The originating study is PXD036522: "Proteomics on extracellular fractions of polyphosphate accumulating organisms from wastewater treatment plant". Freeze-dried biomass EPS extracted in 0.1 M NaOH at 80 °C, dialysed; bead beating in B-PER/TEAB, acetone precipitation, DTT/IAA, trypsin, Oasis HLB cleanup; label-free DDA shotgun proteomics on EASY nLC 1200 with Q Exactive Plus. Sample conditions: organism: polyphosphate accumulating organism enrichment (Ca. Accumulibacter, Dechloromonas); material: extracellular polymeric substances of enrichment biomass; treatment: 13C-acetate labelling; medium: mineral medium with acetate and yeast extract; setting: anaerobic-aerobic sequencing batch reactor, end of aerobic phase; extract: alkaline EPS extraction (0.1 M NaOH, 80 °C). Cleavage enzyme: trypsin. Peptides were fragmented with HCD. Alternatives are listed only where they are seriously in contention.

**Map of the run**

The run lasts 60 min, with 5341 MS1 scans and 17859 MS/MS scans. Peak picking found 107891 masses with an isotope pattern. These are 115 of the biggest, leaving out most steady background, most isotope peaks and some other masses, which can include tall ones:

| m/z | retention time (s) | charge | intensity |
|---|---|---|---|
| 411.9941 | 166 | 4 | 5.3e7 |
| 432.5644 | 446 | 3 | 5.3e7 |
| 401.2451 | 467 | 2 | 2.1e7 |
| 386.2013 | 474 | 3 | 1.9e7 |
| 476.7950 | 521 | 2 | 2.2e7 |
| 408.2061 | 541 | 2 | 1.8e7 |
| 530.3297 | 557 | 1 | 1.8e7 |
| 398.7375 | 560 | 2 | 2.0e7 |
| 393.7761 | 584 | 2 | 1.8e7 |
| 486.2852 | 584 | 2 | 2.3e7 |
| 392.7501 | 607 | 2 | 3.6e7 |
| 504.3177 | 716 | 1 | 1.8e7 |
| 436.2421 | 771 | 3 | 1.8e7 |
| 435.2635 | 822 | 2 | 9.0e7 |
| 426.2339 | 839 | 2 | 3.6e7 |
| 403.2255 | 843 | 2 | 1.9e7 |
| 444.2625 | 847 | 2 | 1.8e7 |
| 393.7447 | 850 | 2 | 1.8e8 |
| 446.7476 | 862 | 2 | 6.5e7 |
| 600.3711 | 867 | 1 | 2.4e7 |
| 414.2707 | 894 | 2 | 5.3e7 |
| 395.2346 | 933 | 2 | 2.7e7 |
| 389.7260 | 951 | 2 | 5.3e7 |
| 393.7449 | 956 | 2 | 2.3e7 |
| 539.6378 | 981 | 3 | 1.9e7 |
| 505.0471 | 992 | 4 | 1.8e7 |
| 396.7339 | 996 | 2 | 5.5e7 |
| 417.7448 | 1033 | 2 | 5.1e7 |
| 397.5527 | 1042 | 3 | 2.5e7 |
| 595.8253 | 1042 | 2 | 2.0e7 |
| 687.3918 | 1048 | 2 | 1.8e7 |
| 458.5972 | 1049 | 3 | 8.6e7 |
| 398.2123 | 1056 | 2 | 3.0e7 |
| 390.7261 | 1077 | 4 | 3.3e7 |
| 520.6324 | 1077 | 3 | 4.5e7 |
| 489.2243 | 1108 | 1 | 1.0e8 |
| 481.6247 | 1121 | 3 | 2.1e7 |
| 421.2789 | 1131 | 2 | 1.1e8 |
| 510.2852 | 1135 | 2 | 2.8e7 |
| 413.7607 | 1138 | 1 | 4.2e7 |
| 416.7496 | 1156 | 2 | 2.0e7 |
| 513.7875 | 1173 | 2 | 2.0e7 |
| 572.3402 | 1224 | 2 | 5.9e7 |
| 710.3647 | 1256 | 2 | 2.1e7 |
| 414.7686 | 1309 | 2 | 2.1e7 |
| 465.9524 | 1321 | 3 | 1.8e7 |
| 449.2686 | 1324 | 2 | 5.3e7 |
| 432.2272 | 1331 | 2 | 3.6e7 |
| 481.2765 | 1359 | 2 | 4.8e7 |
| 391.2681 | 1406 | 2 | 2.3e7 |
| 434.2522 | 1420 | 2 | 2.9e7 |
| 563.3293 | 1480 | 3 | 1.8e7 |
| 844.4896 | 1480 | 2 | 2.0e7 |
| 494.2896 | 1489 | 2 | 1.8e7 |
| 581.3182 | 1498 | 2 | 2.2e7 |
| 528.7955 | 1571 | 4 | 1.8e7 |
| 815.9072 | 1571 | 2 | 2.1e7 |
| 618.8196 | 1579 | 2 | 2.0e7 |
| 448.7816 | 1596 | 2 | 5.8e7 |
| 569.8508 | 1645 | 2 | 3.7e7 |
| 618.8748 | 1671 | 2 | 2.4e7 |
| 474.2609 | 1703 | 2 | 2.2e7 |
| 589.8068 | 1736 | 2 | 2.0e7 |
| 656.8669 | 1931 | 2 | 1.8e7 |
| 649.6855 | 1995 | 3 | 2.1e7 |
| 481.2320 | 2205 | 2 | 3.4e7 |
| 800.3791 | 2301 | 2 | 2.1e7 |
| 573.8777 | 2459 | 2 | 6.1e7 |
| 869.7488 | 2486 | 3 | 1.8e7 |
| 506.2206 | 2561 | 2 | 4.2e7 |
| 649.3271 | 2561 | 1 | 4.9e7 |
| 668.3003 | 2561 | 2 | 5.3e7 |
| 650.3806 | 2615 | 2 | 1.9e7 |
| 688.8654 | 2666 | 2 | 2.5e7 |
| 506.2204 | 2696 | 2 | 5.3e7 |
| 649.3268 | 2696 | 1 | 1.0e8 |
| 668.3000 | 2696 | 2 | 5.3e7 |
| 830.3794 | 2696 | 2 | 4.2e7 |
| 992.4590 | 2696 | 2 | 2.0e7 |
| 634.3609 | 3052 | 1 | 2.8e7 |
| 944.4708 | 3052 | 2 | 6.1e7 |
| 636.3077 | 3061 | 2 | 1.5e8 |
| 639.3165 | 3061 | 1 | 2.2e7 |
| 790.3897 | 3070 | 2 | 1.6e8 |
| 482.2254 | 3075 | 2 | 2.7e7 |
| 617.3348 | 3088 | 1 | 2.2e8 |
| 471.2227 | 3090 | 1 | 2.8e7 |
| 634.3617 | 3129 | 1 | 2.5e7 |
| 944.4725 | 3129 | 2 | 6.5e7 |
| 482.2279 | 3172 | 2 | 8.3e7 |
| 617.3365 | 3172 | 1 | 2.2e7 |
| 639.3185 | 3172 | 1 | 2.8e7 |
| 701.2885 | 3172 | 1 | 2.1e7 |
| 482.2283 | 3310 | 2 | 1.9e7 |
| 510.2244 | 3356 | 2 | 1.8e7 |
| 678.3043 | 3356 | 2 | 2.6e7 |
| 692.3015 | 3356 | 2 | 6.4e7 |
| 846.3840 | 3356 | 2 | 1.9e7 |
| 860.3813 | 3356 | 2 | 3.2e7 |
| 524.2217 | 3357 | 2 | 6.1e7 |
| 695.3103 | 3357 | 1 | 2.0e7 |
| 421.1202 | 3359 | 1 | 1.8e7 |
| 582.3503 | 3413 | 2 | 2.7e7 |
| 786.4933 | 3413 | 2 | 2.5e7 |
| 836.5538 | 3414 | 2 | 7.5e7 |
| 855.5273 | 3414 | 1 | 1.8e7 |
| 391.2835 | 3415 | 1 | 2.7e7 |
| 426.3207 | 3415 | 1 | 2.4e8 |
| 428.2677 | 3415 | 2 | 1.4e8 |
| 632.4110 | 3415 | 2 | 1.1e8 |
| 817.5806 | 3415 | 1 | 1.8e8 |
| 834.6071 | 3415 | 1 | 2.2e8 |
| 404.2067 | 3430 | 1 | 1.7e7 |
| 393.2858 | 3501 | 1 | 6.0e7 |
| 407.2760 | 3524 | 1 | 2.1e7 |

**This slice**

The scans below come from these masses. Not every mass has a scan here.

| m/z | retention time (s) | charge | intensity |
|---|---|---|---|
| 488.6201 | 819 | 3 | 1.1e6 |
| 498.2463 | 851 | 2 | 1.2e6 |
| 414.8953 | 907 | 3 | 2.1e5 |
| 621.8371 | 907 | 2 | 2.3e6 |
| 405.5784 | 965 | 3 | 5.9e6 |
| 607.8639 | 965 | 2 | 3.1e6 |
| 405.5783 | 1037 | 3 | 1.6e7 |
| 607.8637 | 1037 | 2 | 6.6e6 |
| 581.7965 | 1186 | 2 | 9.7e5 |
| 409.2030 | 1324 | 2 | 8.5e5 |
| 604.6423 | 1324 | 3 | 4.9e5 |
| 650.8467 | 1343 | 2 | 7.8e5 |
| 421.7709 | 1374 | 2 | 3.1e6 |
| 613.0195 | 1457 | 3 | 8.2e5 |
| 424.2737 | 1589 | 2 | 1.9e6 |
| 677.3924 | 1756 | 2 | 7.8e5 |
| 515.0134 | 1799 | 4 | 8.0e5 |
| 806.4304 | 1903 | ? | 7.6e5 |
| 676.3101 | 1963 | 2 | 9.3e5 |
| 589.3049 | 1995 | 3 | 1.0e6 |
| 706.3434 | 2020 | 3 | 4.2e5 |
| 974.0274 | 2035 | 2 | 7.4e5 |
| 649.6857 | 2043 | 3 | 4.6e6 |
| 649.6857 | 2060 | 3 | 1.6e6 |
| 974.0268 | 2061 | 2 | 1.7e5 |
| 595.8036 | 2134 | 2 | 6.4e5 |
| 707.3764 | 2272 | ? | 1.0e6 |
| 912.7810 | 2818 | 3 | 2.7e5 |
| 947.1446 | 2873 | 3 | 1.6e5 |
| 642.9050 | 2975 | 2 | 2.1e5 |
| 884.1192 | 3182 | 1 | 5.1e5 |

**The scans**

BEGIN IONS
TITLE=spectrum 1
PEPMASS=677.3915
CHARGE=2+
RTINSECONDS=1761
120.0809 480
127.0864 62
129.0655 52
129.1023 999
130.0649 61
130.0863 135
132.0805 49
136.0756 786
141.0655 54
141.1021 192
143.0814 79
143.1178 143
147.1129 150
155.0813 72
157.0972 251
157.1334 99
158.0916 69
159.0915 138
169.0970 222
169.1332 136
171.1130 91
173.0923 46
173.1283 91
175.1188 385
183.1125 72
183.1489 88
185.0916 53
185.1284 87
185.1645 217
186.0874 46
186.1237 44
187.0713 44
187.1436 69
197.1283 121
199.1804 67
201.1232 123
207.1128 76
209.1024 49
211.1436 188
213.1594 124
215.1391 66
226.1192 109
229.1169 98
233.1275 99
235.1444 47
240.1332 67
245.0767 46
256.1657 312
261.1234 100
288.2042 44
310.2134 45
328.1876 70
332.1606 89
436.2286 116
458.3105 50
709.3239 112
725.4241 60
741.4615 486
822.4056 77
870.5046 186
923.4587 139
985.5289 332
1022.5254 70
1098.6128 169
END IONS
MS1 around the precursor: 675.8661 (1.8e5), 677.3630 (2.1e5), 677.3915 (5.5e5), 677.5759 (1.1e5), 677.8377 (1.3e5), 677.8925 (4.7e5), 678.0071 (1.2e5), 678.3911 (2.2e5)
Candidate sequences:
1. GVVLDEPSVVAIR (0.99)
Peak assignments: 175.1188 y1 +R | 288.2042 y2 +I | 458.3105 y4 +VA | 741.4615 y7 +PSV | 870.5046 y8 +E | 985.5289 y9 +D | 1098.6128 y10 +L | 157.0972 b2 +GV | 256.1657 b3 +V | 158.0916 y1-NH3 | 129.1023 a2 | 328.1876 int(VLD)

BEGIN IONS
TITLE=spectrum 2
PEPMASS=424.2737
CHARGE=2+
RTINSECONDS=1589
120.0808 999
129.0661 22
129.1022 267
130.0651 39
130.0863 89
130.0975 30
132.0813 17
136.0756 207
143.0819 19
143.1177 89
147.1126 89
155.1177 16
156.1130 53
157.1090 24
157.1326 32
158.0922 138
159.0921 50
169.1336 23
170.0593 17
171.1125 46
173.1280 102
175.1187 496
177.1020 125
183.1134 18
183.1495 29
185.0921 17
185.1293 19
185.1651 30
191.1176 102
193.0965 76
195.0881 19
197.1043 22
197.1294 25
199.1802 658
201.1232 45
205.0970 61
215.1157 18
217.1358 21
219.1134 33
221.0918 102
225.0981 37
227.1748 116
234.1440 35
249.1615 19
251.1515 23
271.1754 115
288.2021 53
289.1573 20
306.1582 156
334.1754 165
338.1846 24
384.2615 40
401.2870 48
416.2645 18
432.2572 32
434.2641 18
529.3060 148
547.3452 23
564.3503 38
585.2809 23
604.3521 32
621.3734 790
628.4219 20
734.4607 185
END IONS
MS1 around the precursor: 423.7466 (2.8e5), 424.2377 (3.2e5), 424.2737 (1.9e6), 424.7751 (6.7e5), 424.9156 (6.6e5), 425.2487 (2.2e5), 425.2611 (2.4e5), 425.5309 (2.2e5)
Candidate sequences:
1. IIGYLLR (0.50)
2. LLGYLLR (0.50)
The I/L forms fit the peaks equally well.
Peak assignments (first sequence): 175.1187 y1 +R | 288.2021 y2 +L | 401.2870 y3 +L | 564.3503 y4 +Y | 621.3734 y5 +G | 734.4607 y6 +I | 227.1748 b2 +II | 157.1090 y1-H2O | 158.0922 y1-NH3 | 271.1754 y2-NH3 | 384.2615 y3-NH3 | 604.3521 y5-NH3 | 199.1802 a2 | 143.1177 int(IG-CO) | 171.1125 int(IG) | 193.0965 int(GY-CO) | 221.0918 int(GY) | 334.1754 int(IGY) | 136.0756 Y immonium

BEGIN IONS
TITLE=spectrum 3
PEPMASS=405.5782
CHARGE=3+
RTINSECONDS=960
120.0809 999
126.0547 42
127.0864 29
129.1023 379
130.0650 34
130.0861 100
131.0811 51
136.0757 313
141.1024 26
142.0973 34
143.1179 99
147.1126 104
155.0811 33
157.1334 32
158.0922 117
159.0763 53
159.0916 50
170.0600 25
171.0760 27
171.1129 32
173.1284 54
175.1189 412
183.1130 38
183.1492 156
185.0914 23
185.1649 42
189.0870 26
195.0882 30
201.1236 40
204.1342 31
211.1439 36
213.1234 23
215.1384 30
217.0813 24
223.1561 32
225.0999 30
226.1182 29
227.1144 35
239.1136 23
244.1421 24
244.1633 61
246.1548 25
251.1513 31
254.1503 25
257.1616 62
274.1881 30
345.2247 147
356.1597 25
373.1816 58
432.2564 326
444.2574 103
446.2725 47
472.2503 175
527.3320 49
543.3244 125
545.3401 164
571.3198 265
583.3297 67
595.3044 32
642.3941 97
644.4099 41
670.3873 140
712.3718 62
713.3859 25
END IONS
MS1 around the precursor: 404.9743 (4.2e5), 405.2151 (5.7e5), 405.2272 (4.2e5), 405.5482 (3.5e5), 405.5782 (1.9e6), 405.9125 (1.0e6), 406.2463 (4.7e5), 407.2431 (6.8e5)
Candidate sequences:
1. SREVVVLSAVR (0.99)
Peak assignments: 175.1189 y1 +R | 274.1881 y2 +V | 345.2247 y3 +A | 432.2564 y4 +S | 545.3401 y5 +L | 644.4099 y6 +V | 244.1421 b2 +SR | 373.1816 b3 +E | 472.2503 b4 +V | 571.3198 b5 +V | 670.3873 b6 +V | 158.0922 y1-NH3 | 257.1616 y2-NH3 | 527.3320 y5-H2O | 227.1144 b2-NH3 | 356.1597 b3-NH3 | 444.2574 a4 | 543.3244 a5 | 642.3941 a6

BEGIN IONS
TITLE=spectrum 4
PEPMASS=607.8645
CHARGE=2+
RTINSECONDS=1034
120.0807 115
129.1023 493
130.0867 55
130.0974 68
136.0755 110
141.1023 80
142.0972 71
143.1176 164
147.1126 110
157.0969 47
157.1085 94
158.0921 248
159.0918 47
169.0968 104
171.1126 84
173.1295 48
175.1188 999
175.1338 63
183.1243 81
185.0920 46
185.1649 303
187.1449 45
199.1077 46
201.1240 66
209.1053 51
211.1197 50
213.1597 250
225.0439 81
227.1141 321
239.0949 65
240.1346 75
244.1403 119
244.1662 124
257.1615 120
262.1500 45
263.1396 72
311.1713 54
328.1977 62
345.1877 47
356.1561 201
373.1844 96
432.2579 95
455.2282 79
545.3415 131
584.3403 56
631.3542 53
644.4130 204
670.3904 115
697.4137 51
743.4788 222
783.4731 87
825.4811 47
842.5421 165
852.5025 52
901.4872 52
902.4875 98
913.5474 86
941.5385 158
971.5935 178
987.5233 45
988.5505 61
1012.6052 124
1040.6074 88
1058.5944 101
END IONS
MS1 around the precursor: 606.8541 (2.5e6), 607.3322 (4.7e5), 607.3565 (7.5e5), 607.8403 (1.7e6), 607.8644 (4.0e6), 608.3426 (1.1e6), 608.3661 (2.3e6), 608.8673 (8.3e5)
Same neutral mass as scan 3, in a different charge state. The peaks in common include that scan's b2, b3, b6, y1, y4, y5 and y6.
Candidate sequences:
1. SREVVVLSAVR (0.99)
Peak assignments: 175.1188 y1 +R | 432.2579 y4 +SAV | 545.3415 y5 +L | 644.4130 y6 +V | 743.4788 y7 +V | 842.5421 y8 +V | 971.5935 y9 +E | 244.1403 b2 +SR | 373.1844 b3 +E | 670.3904 b6 +VVV | 783.4731 b7 +L | 941.5385 b9 +SA | 1040.6074 b10 +V | 157.1085 y1-H2O | 158.0921 y1-NH3 | 257.1615 y2-NH3 | 328.1977 y3-NH3 | 227.1141 b2-NH3 | 356.1561 b3-NH3 | 455.2282 b4-NH3 | 852.5025 b8-H2O | 345.1877 a3 | 913.5474 a9 | 143.1176 int(AV-CO) | 171.1126 int(AV) | 173.1295 int(LS-CO) | 185.1649 int(VL-CO) | 201.1240 int(LS) | 213.1597 int(VL)

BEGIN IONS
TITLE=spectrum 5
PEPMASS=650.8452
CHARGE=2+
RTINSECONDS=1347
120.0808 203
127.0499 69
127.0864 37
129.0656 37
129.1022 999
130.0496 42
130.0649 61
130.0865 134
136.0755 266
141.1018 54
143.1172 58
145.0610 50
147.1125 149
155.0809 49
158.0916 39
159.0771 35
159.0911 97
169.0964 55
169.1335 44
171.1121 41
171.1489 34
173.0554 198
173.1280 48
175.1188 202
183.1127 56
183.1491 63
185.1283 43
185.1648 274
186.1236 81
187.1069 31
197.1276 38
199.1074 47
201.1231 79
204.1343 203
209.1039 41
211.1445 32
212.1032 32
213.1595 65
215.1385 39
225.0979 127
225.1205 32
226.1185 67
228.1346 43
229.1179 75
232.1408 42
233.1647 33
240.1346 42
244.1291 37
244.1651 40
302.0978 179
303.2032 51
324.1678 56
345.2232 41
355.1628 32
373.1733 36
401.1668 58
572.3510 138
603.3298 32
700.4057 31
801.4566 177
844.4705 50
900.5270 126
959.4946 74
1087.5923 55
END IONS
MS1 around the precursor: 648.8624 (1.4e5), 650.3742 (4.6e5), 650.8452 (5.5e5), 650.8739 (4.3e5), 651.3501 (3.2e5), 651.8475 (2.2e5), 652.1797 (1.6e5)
Candidate sequences:
1. GDEVVTQGGILGR (0.99)
Peak assignments: 175.1188 y1 +R | 232.1408 y2 +G | 345.2232 y3 +L | 572.3510 y6 +GGI | 700.4057 y7 +Q | 801.4566 y8 +T | 900.5270 y9 +V | 173.0554 b2 +GD | 302.0978 b3 +E | 401.1668 b4 +V | 158.0916 y1-NH3 | 145.0610 a2 | 373.1733 a4 | 228.1346 int(GGI)

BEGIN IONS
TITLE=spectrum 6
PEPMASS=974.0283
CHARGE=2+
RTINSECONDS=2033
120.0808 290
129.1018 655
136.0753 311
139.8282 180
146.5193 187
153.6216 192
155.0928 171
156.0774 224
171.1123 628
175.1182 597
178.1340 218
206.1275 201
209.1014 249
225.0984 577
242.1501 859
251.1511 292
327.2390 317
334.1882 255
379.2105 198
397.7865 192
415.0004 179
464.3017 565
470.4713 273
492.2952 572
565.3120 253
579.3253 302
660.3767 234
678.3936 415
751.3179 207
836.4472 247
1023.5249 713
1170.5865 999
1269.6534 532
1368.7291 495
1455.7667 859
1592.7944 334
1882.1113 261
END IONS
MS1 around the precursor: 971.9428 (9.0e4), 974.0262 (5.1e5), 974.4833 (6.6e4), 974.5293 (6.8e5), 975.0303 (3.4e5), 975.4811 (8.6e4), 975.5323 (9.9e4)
Candidate sequences:
1. IGAIHSVVFGGFASGSLATR (0.99)
Peak assignments: 175.1182 y1 +R | 1023.5249 y11 | 1170.5865 y12 +F | 1269.6534 y13 +V | 1368.7291 y14 +V | 1455.7667 y15 +S | 1592.7944 y16 +H | 171.1123 b2 +IG | 242.1501 b3 +A | 492.2952 b5 +IH | 579.3253 b6 +S | 678.3936 b7 +V | 836.4472 b18^2+ | 660.3767 b7-H2O | 464.3017 a5 | 225.0984 int(HS) | 251.1511 int(IH) | 379.2105 int(GAIH) | 120.0808 F immonium

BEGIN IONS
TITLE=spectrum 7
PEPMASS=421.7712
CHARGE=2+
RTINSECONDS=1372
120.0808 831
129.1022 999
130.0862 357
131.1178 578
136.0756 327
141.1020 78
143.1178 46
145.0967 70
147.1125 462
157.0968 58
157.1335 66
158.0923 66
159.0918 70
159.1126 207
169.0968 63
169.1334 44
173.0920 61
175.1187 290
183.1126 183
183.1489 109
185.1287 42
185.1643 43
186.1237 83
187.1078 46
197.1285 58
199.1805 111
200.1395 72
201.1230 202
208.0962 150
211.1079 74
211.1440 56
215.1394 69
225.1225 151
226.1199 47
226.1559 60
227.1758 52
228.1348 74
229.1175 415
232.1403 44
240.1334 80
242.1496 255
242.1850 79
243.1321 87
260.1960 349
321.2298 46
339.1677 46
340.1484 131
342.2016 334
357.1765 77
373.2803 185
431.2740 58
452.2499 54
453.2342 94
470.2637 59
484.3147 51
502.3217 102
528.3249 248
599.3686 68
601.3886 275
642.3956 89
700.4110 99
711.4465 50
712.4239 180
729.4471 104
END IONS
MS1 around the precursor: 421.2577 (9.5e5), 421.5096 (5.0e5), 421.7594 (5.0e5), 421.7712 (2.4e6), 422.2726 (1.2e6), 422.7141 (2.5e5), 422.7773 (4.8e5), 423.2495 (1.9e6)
Candidate sequences:
1. LQVELLK (0.95)
Peak assignments: 147.1125 y1 +K | 260.1960 y2 +L | 373.2803 y3 +L | 502.3217 y4 +E | 601.3886 y5 +V | 729.4471 y6 +Q | 242.1496 b2 +LQ | 470.2637 b4 +VE | 129.1022 y1-H2O | 130.0862 y1-NH3 | 242.1850 y2-H2O | 484.3147 y4-H2O | 712.4239 y6-NH3 | 225.1225 b2-NH3 | 452.2499 b4-H2O | 453.2342 b4-NH3 | 339.1677 int(QVE-H2O) | 342.2016 int(VEL) | 357.1765 int(QVE)

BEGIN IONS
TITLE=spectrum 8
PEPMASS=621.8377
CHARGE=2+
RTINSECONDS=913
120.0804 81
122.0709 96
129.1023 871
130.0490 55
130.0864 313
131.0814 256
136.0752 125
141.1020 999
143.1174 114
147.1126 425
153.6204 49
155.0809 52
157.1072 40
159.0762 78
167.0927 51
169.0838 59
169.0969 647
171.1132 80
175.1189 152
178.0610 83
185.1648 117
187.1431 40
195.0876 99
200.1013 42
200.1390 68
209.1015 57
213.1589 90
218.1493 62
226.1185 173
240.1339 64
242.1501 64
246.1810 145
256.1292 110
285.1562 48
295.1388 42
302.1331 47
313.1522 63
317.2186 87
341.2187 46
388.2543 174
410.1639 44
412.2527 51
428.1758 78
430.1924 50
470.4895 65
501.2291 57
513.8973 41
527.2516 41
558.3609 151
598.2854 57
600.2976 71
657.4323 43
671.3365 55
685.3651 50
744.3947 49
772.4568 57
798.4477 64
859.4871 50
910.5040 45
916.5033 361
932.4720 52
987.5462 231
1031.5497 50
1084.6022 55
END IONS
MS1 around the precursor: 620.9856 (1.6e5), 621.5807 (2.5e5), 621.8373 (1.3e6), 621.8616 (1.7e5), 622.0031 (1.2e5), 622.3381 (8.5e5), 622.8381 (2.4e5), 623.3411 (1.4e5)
Candidate sequences:
1. SAPAGSDVAVAAVK (0.99)
Peak assignments: 147.1126 y1 +K | 246.1810 y2 +V | 317.2186 y3 +A | 388.2543 y4 +A | 558.3609 y6 +AV | 657.4323 y7 +V | 772.4568 y8 +D | 859.4871 y9 +S | 916.5033 y10 +G | 987.5462 y11 +A | 1084.6022 y12 +P | 159.0762 b2 +SA | 256.1292 b3 +P | 129.1023 y1-H2O | 130.0864 y1-NH3 | 131.0814 a2 | 226.1185 int(PAG) | 240.1339 int(APA) | 242.1501 int(AVA) | 302.1331 int(SDV) | 313.1522 int(PAGS) | 341.2187 int(VAVA) | 428.1758 int(PAGSD)

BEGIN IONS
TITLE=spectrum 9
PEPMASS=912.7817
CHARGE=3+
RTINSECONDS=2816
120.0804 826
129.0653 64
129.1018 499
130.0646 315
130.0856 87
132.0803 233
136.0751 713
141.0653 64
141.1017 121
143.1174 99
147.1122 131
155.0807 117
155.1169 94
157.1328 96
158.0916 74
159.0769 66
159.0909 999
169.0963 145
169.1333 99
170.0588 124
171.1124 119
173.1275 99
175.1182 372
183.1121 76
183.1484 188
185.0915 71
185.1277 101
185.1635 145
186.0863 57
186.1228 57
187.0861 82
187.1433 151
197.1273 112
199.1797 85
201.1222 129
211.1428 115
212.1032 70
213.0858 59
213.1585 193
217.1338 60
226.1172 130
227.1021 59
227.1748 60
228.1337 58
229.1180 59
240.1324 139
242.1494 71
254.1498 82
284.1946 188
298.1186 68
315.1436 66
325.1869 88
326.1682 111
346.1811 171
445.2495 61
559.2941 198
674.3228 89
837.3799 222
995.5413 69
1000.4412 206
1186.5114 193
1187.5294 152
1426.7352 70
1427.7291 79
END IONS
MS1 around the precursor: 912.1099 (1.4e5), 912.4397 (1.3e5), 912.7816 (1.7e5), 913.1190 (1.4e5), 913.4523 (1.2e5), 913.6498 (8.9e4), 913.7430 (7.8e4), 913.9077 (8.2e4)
Candidate sequences:
1. ILGTVGEPIN[Deamidated]PAAWQWYYDNVGGGR selected as M+2 (0.85)
Peak assignments: 175.1182 y1 +R | 346.1811 y4 +GGG | 445.2495 y5 +V | 559.2941 y6 +N | 674.3228 y7 +D | 837.3799 y8 +Y | 1000.4412 y9 +Y | 1186.5114 y10 +W | 227.1748 b2 +IL | 284.1946 b3 +G | 995.5413 b10 | 158.0916 y1-NH3 | 199.1797 a2 | 240.1324 int(PAA) | 326.1682 int(PIN[Deamidated]) | 136.0751 Y immonium | 159.0909 W immonium

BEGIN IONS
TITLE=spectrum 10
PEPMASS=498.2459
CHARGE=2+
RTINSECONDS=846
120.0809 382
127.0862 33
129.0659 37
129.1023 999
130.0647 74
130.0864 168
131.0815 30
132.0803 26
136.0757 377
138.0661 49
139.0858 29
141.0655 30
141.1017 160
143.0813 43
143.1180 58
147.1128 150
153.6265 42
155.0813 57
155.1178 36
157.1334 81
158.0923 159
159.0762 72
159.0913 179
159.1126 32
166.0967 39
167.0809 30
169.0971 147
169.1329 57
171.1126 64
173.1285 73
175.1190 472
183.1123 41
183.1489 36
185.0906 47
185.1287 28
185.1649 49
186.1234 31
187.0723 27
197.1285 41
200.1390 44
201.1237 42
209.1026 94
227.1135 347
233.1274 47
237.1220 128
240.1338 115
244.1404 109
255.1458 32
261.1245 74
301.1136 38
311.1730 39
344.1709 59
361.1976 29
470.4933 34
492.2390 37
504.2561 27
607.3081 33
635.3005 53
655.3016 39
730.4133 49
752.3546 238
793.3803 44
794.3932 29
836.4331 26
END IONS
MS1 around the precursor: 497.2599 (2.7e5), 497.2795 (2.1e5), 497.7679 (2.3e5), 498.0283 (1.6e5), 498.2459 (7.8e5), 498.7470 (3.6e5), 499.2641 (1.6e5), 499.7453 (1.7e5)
Candidate sequences:
1. SRPYMWR (0.99)
Peak assignments: 175.1190 y1 +R | 361.1976 y2 +W | 492.2390 y3 +M | 655.3016 y4 +Y | 752.3546 y5 +P | 244.1404 b2 +SR | 504.2561 b4 +PY | 635.3005 b5 +M | 158.0923 y1-NH3 | 344.1709 y2-NH3 | 227.1135 b2-NH3 | 136.0757 Y immonium | 159.0913 W immonium

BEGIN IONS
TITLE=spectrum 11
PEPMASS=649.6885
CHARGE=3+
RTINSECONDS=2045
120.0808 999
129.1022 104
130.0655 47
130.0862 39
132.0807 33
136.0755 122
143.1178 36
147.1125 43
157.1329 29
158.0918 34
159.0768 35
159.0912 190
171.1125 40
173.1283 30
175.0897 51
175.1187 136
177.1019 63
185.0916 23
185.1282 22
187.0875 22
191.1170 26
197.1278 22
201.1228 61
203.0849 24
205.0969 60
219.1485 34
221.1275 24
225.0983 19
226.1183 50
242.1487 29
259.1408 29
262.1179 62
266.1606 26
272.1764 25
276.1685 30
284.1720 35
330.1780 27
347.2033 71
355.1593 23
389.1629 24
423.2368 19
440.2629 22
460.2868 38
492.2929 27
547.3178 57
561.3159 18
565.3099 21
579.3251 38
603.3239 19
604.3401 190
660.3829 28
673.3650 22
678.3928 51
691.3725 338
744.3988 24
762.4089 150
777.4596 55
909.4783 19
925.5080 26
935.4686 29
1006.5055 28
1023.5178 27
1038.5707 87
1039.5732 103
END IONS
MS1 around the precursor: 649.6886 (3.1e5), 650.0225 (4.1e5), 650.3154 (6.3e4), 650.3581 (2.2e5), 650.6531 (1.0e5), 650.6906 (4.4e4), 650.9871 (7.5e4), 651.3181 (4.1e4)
Same neutral mass as scan 6, in a different charge state and at about the same time. The peaks in common include scan 6's b2, b3, b5, b6, b7, y1 and y11.
Candidate sequences:
1. IGAIHSVVFGGFASGSLATR (0.99)
Peak assignments: 175.1187 y1 +R | 276.1685 y2 +T | 347.2033 y3 +A | 460.2868 y4 +L | 547.3178 y5 +S | 604.3401 y6 +G | 691.3725 y7 +S | 762.4089 y8 +A | 909.4783 y9 +F | 1023.5178 y11 +GG | 171.1125 b2 +IG | 242.1487 b3 +A | 492.2929 b5 +IH | 579.3251 b6 +S | 678.3928 b7 +V | 777.4596 b8 +V | 1038.5707 b11 +FGG | 158.0918 y1-NH3 | 259.1408 y2-NH3 | 330.1780 y3-NH3 | 673.3650 y7-H2O | 561.3159 b6-H2O | 660.3829 b7-H2O | 143.1178 a2 | 157.1329 int(AI-CO) | 159.0768 int(AS) | 173.1283 int(SL-CO) | 177.1019 int(FG-CO) | 185.1282 int(AI) | 201.1228 int(SL) | 205.0969 int(FG) | 225.0983 int(HS) | 262.1179 int(FGG) | 423.2368 int(HSVV) | 120.0808 F immonium | 1039.5732 b11 13C

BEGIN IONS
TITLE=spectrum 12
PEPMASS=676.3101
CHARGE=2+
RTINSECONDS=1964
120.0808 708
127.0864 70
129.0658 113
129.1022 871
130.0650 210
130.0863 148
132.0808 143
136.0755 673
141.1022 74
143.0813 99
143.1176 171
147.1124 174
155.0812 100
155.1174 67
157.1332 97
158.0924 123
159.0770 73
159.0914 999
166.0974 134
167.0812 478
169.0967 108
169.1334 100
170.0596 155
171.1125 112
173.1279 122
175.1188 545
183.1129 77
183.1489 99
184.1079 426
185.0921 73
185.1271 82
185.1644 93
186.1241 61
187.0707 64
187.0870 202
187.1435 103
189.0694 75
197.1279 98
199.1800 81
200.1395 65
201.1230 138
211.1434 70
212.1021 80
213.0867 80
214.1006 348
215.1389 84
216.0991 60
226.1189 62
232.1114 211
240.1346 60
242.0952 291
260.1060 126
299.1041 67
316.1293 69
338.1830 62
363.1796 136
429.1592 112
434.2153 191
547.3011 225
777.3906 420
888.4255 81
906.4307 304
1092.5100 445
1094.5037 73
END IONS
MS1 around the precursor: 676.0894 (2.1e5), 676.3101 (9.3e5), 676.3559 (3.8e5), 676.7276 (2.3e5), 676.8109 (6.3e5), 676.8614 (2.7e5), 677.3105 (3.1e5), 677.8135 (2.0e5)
Candidate sequences:
1. QMWETELAGMR (0.99)
Peak assignments: 175.1188 y1 +R | 363.1796 y3 +GM | 434.2153 y4 +A | 547.3011 y5 +L | 777.3906 y7 +TE | 906.4307 y8 +E | 1092.5100 y9 +W | 260.1060 b2 +QM | 158.0924 y1-NH3 | 888.4255 y8-H2O | 242.0952 b2-H2O | 429.1592 b3-NH3 | 232.1114 a2 | 159.0914 W immonium

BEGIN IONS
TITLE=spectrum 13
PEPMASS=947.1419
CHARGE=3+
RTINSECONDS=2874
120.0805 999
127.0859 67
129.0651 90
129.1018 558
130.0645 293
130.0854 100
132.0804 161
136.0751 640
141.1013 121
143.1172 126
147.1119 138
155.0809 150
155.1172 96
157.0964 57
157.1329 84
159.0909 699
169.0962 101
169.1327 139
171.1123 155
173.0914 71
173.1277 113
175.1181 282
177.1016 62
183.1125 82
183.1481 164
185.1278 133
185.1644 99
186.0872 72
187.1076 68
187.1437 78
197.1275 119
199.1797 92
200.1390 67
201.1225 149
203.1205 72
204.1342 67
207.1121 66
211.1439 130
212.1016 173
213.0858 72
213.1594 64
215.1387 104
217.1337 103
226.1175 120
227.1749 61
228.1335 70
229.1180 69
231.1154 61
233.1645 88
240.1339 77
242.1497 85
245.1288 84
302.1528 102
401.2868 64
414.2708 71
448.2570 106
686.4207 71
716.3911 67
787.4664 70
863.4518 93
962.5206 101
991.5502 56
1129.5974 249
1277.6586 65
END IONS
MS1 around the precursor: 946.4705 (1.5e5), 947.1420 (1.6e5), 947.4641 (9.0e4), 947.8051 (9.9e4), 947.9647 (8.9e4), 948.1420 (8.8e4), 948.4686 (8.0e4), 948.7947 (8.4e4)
Candidate sequences:
1. LRGGGFQFVISDWN[Deamidated]MPNMTGIDLLR selected as M+1 (0.65)
2. LRGGGFQFVISDWNMPNMTGIDLLR selected as M+2 (0.20)
Deamidation and a 13C precursor both add about 1 Da.
Peak assignments (first sequence): 175.1181 y1 +R | 401.2868 y3 +LL | 686.4207 y6 +GID | 787.4664 y7 +T | 1129.5974 y10 +PNM | 716.3911 b7 | 863.4518 b8 +F | 962.5206 b9 +V | 1277.6586 b12 +ISD | 127.0859 b2-NH3^2+ | 120.0805 F immonium | 159.0909 W immonium

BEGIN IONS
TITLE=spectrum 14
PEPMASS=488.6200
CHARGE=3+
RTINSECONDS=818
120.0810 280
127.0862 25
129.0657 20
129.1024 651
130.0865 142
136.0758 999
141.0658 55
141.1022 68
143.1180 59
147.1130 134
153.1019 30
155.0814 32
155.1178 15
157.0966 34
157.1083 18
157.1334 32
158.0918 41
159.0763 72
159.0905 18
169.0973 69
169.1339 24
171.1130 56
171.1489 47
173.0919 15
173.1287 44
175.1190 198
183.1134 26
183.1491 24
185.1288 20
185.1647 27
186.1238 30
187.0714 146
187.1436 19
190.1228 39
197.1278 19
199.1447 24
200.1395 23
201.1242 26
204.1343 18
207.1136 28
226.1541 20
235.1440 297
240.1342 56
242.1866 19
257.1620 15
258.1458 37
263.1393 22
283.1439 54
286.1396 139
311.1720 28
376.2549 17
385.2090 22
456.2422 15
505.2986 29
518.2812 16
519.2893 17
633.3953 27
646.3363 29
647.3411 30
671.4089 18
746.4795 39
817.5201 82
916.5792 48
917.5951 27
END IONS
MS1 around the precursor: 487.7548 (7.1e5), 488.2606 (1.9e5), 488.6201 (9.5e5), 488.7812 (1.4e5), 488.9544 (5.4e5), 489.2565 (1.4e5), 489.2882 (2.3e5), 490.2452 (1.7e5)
Candidate sequences:
1. YVGEVVAIKETKK (0.99)
Peak assignments: 147.1130 y1 +K | 376.2549 y3 +TK | 505.2986 y4 +E | 633.3953 y5 +K | 746.4795 y6 +I | 817.5201 y7 +A | 916.5792 y8 +V | 263.1393 b2 +YV | 647.3411 b6 | 129.1024 y1-H2O | 130.0865 y1-NH3 | 235.1440 a2 | 286.1396 int(VGE) | 385.2090 int(VGEV) | 136.0758 Y immonium

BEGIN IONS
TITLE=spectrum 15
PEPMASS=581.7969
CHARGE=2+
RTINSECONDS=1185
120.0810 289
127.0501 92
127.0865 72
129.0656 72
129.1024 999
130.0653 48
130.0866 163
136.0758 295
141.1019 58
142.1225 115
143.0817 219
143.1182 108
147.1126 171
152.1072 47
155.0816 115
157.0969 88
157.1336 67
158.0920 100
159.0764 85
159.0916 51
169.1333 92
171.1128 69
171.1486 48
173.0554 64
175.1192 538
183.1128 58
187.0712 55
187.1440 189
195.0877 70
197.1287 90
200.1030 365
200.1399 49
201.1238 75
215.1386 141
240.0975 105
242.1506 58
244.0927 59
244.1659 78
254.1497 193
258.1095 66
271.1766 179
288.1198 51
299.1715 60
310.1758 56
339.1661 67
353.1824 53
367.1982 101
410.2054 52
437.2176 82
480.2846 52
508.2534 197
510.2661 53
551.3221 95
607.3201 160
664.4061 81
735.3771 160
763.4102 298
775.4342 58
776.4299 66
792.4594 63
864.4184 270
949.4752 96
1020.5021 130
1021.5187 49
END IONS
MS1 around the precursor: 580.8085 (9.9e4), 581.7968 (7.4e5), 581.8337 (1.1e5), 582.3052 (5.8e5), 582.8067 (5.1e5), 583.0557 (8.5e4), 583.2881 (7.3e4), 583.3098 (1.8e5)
Candidate sequences:
1. AAGVEQVAFDR (0.99)
Peak assignments: 175.1192 y1 +R | 437.2176 y3 +FD | 508.2534 y4 +A | 607.3201 y5 +V | 735.3771 y6 +Q | 864.4184 y7 +E | 1020.5021 y9 +GV | 143.0817 b2 +AA | 200.1030 b3 +G | 299.1715 b4 +V | 158.0920 y1-NH3 | 410.2054 b5-H2O | 271.1766 a4 | 120.0810 F immonium

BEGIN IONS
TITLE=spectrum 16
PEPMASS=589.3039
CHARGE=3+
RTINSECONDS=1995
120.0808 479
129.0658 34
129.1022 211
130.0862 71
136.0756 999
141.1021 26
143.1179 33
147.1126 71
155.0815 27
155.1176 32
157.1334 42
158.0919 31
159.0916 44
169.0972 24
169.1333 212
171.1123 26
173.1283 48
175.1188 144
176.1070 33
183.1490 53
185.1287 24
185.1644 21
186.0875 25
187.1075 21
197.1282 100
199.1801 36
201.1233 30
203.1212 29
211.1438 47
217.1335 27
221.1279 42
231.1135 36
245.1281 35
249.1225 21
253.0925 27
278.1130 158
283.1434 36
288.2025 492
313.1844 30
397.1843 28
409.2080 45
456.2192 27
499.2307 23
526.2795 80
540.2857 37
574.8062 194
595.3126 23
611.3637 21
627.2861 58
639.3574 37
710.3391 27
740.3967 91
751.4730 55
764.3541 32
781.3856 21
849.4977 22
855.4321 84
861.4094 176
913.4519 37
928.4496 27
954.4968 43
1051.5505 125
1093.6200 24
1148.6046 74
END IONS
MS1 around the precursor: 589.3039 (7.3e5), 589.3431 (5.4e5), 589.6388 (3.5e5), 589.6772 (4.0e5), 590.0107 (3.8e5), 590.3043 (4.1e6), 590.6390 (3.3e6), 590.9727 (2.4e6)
Candidate sequences:
1. HFDVQLIGGMVLHDGK (0.90)
Peak assignments: 147.1126 y1 +K | 456.2192 y4 +HDG | 913.4519 y9 | 499.2307 b4 | 627.2861 b5 +Q | 129.1022 y1-H2O | 130.0862 y1-NH3 | 187.1075 y2-NH3 | 120.0808 F immonium

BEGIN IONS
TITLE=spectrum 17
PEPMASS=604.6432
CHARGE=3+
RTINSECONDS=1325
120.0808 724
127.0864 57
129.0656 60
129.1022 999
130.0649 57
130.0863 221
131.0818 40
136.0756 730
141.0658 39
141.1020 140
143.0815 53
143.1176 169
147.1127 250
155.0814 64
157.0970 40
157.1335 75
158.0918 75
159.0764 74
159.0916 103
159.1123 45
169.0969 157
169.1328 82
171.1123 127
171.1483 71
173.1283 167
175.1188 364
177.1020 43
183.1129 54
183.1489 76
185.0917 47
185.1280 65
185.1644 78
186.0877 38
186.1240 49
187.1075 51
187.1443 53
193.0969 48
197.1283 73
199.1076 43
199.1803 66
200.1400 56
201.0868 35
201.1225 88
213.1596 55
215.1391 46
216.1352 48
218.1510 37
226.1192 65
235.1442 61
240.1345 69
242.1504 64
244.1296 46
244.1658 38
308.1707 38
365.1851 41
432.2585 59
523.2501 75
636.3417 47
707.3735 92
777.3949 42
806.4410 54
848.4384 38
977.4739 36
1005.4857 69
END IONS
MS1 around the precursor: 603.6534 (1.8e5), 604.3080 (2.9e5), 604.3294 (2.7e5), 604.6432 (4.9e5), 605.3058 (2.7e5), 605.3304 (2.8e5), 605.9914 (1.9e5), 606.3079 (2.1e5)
Candidate sequences:
1. GVQRDTGGYAVALASSMK selected as M+1 (0.90)
Peak assignments: 147.1127 y1 +K | 365.1851 y3 +SM | 523.2501 y5 +AS | 636.3417 y6 +L | 707.3735 y7 +A | 806.4410 y8 +V | 157.0970 b2 +GV | 1005.4857 b10 | 130.0863 y1-NH3 | 129.1022 a2 | 977.4739 a10 | 242.1504 int(AVA) | 136.0756 Y immonium

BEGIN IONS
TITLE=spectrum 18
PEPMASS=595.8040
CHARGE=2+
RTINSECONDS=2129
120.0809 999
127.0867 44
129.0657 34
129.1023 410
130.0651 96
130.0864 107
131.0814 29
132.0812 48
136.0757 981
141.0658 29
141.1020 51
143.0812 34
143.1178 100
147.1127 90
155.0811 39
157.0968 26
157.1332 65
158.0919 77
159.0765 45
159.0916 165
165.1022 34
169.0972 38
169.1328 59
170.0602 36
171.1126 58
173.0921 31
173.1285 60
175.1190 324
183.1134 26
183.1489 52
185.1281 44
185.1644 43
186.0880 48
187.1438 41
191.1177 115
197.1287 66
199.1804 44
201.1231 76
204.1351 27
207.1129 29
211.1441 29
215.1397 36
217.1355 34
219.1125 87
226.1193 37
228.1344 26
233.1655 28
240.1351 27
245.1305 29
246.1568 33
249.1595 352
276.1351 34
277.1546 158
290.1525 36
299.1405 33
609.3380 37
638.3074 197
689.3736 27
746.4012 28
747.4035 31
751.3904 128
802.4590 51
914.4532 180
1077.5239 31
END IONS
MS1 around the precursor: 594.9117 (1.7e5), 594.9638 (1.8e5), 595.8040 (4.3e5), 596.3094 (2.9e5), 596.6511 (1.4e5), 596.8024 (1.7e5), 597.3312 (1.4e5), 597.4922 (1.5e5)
Candidate sequences:
1. LYYIGQMFR (0.99)
Peak assignments: 175.1190 y1 +R | 638.3074 y5 | 751.3904 y6 +I | 914.4532 y7 +Y | 1077.5239 y8 +Y | 277.1546 b2 +LY | 158.0919 y1-NH3 | 249.1595 a2 | 143.1178 int(IG-CO) | 171.1126 int(IG) | 186.0880 int(GQ) | 120.0809 F immonium | 136.0757 Y immonium

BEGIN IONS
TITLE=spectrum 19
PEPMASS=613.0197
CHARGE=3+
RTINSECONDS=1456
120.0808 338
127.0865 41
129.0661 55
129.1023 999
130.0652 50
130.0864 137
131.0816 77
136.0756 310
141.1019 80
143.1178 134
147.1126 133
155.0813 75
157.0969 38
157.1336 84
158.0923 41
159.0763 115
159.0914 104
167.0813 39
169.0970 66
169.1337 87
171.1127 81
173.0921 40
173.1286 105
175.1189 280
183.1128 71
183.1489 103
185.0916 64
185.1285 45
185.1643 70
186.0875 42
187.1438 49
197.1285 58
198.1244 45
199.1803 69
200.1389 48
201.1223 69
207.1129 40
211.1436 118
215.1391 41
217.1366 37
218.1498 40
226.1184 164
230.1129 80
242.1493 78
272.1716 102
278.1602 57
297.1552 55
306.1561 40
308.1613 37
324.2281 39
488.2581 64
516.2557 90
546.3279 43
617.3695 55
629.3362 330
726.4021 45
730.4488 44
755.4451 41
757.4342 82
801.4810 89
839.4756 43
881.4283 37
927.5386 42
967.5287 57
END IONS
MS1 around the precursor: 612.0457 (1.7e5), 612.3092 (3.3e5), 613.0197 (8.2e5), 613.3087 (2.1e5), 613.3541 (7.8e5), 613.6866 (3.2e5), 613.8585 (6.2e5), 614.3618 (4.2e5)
Candidate sequences:
1. [Gln->pyro-Glu]-QVPAHPLLAGIKPQTQR (0.99)
Peak assignments: 175.1189 y1 +R | 629.3362 y5 | 757.4342 y6 +K | 927.5386 y8 +GI | 308.1613 b3 +[Gln->pyro-Glu]-QVP | 516.2557 b5 +AH | 726.4021 b7 +PL | 839.4756 b8 +L | 967.5287 b10 +AG | 158.0923 y1-NH3 | 183.1128 a2 | 488.2581 a5

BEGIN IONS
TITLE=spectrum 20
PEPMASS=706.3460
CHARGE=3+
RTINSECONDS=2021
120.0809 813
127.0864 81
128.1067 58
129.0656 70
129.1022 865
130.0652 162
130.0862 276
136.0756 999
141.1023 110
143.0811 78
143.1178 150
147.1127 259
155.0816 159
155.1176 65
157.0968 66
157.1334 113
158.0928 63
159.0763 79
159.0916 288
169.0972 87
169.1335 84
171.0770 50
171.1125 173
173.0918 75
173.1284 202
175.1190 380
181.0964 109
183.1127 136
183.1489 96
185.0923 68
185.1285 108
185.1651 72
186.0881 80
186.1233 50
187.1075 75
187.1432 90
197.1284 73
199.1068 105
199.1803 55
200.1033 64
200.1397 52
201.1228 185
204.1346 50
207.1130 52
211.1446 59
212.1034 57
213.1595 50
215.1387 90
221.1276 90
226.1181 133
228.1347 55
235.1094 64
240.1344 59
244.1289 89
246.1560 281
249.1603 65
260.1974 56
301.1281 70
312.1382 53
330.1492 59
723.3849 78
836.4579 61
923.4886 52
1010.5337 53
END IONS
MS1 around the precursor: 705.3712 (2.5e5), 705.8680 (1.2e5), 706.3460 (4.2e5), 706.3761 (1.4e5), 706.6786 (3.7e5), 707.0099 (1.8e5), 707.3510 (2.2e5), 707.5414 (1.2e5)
Candidate sequences:
1. MPTMVQAGQYSSIYHYLK (0.90)
Peak assignments: 147.1127 y1 +K | 260.1974 y2 +L | 723.3849 y5 +YHY | 1010.5337 y8 +SSI | 330.1492 b3 +MPT | 129.1022 y1-H2O | 130.0862 y1-NH3 | 312.1382 b3-H2O | 136.0756 Y immonium

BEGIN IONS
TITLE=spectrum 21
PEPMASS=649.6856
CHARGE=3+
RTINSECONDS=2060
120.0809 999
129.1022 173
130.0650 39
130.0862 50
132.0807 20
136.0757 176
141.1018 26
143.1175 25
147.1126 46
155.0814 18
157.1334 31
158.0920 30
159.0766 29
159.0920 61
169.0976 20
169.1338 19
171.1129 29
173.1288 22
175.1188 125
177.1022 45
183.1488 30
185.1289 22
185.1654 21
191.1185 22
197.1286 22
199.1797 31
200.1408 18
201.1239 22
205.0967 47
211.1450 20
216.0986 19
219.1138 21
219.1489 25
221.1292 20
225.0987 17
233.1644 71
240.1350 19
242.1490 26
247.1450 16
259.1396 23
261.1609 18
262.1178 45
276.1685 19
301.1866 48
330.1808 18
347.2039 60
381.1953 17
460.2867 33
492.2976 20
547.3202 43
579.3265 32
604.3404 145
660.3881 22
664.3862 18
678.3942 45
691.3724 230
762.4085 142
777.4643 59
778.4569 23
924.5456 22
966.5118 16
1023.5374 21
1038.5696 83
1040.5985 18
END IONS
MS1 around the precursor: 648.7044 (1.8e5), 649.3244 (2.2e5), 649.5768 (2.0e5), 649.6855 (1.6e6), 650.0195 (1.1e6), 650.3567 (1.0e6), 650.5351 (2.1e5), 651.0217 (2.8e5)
Same neutral mass as scan 6, at another charge and at about the same time. Shared peaks include that scan's b2, b3, b5, b6, b7, y1 and y11.
Candidate sequences:
1. IGAIHSVVFGGFASGSLATR (0.99)
Peak assignments: 175.1188 y1 +R | 276.1685 y2 +T | 347.2039 y3 +A | 460.2867 y4 +L | 547.3202 y5 +S | 604.3404 y6 +G | 691.3724 y7 +S | 762.4085 y8 +A | 966.5118 y10 +GF | 1023.5374 y11 +G | 171.1129 b2 +IG | 242.1490 b3 +A | 492.2976 b5 +IH | 579.3265 b6 +S | 678.3942 b7 +V | 777.4643 b8 +V | 924.5456 b9 +F | 1038.5696 b11 +GG | 158.0920 y1-NH3 | 259.1396 y2-NH3 | 330.1808 y3-NH3 | 660.3881 b7-H2O | 143.1175 a2 | 157.1334 int(AI-CO) | 159.0766 int(AS) | 173.1288 int(SL-CO) | 177.1022 int(FG-CO) | 185.1289 int(AI) | 191.1185 int(FA-CO) | 201.1239 int(SL) | 205.0967 int(FG) | 216.0986 int(ASG) | 219.1138 int(FA) | 219.1489 int(VF-CO) | 225.0987 int(HS) | 247.1450 int(VF) | 262.1178 int(FGG) | 120.0809 F immonium

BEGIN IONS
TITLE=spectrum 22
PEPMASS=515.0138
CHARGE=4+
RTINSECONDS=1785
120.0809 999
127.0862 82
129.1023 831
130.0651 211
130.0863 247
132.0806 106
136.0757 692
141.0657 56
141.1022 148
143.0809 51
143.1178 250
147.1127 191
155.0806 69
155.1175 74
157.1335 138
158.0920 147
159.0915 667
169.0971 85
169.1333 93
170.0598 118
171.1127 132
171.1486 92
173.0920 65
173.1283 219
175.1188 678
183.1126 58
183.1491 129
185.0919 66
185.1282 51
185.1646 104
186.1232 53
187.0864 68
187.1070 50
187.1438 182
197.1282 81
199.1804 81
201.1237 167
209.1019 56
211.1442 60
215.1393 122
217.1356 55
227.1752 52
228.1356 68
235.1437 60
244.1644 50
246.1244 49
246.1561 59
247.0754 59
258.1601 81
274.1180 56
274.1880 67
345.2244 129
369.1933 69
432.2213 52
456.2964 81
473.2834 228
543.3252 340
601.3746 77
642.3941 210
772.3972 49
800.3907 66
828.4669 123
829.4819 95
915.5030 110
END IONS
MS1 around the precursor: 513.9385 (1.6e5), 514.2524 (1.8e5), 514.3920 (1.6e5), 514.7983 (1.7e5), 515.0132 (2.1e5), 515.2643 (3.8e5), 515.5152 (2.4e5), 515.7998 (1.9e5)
Candidate sequences:
1. RMDHFIHFGMAAGIQAVR (0.75)
Peak assignments: 175.1188 y1 +R | 274.1880 y2 +V | 345.2244 y3 +A | 473.2834 y4 +Q | 800.3907 b6 | 158.0920 y1-NH3 | 772.3972 a6 | 120.0809 F immonium

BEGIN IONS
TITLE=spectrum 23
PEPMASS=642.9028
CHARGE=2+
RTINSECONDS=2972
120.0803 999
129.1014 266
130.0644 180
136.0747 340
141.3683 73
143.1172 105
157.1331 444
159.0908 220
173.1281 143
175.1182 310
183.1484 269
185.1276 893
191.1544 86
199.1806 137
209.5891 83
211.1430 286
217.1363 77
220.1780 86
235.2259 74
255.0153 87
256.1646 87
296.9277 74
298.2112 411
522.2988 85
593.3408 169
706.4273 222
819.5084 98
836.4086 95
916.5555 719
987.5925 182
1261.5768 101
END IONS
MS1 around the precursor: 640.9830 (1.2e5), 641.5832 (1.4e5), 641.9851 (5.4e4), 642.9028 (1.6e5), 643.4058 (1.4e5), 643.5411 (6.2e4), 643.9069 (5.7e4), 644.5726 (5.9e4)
Candidate sequences:
1. LALAPLLASLFR (0.99)
Peak assignments: 175.1182 y1 +R | 522.2988 y4 +SLF | 593.3408 y5 +A | 706.4273 y6 +L | 819.5084 y7 +L | 916.5555 y8 +P | 987.5925 y9 +A | 185.1276 b2 +LA | 298.2112 b3 +L | 157.1331 a2 | 183.1484 int(PL-CO) | 211.1430 int(PL) | 256.1646 int(ALA) | 120.0803 F immonium

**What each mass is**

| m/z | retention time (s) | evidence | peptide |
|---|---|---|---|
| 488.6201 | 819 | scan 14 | YVGEVVAIKETKK |
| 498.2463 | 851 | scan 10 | SRPYMWR |
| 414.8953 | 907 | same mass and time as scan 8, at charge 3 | SAPAGSDVAVAAVK |
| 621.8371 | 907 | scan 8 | SAPAGSDVAVAAVK |
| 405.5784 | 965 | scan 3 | SREVVVLSAVR |
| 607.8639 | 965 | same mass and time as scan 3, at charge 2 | SREVVVLSAVR |
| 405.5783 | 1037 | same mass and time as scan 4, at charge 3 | SREVVVLSAVR |
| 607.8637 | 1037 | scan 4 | SREVVVLSAVR |
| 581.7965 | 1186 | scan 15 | AAGVEQVAFDR |
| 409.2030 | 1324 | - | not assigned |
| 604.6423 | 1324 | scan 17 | GVQRDTGGYAVALASSMK selected as M+1 |
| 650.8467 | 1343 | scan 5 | GDEVVTQGGILGR |
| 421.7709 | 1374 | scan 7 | LQVELLK |
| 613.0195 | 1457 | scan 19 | [Gln->pyro-Glu]-QVPAHPLLAGIKPQTQR |
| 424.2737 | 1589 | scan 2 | IIGYLLR (I or L uncertain) |
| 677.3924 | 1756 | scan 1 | GVVLDEPSVVAIR |
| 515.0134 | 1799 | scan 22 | RMDHFIHFGMAAGIQAVR (uncertain) |
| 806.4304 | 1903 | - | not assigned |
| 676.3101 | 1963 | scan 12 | QMWETELAGMR |
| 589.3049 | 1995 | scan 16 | HFDVQLIGGMVLHDGK |
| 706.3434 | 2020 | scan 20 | MPTMVQAGQYSSIYHYLK |
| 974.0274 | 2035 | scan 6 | IGAIHSVVFGGFASGSLATR |
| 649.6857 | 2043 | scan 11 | IGAIHSVVFGGFASGSLATR |
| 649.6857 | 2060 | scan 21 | IGAIHSVVFGGFASGSLATR |
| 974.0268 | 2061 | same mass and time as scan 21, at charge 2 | IGAIHSVVFGGFASGSLATR |
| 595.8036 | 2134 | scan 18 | LYYIGQMFR |
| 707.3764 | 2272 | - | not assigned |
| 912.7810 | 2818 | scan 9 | ILGTVGEPIN[Deamidated]PAAWQWYYDNVGGGR selected as M+2 |
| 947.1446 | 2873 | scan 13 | LRGGGFQFVISDWN[Deamidated]MPNMTGIDLLR selected as M+1 (uncertain) |
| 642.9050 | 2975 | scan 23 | LALAPLLASLFR |
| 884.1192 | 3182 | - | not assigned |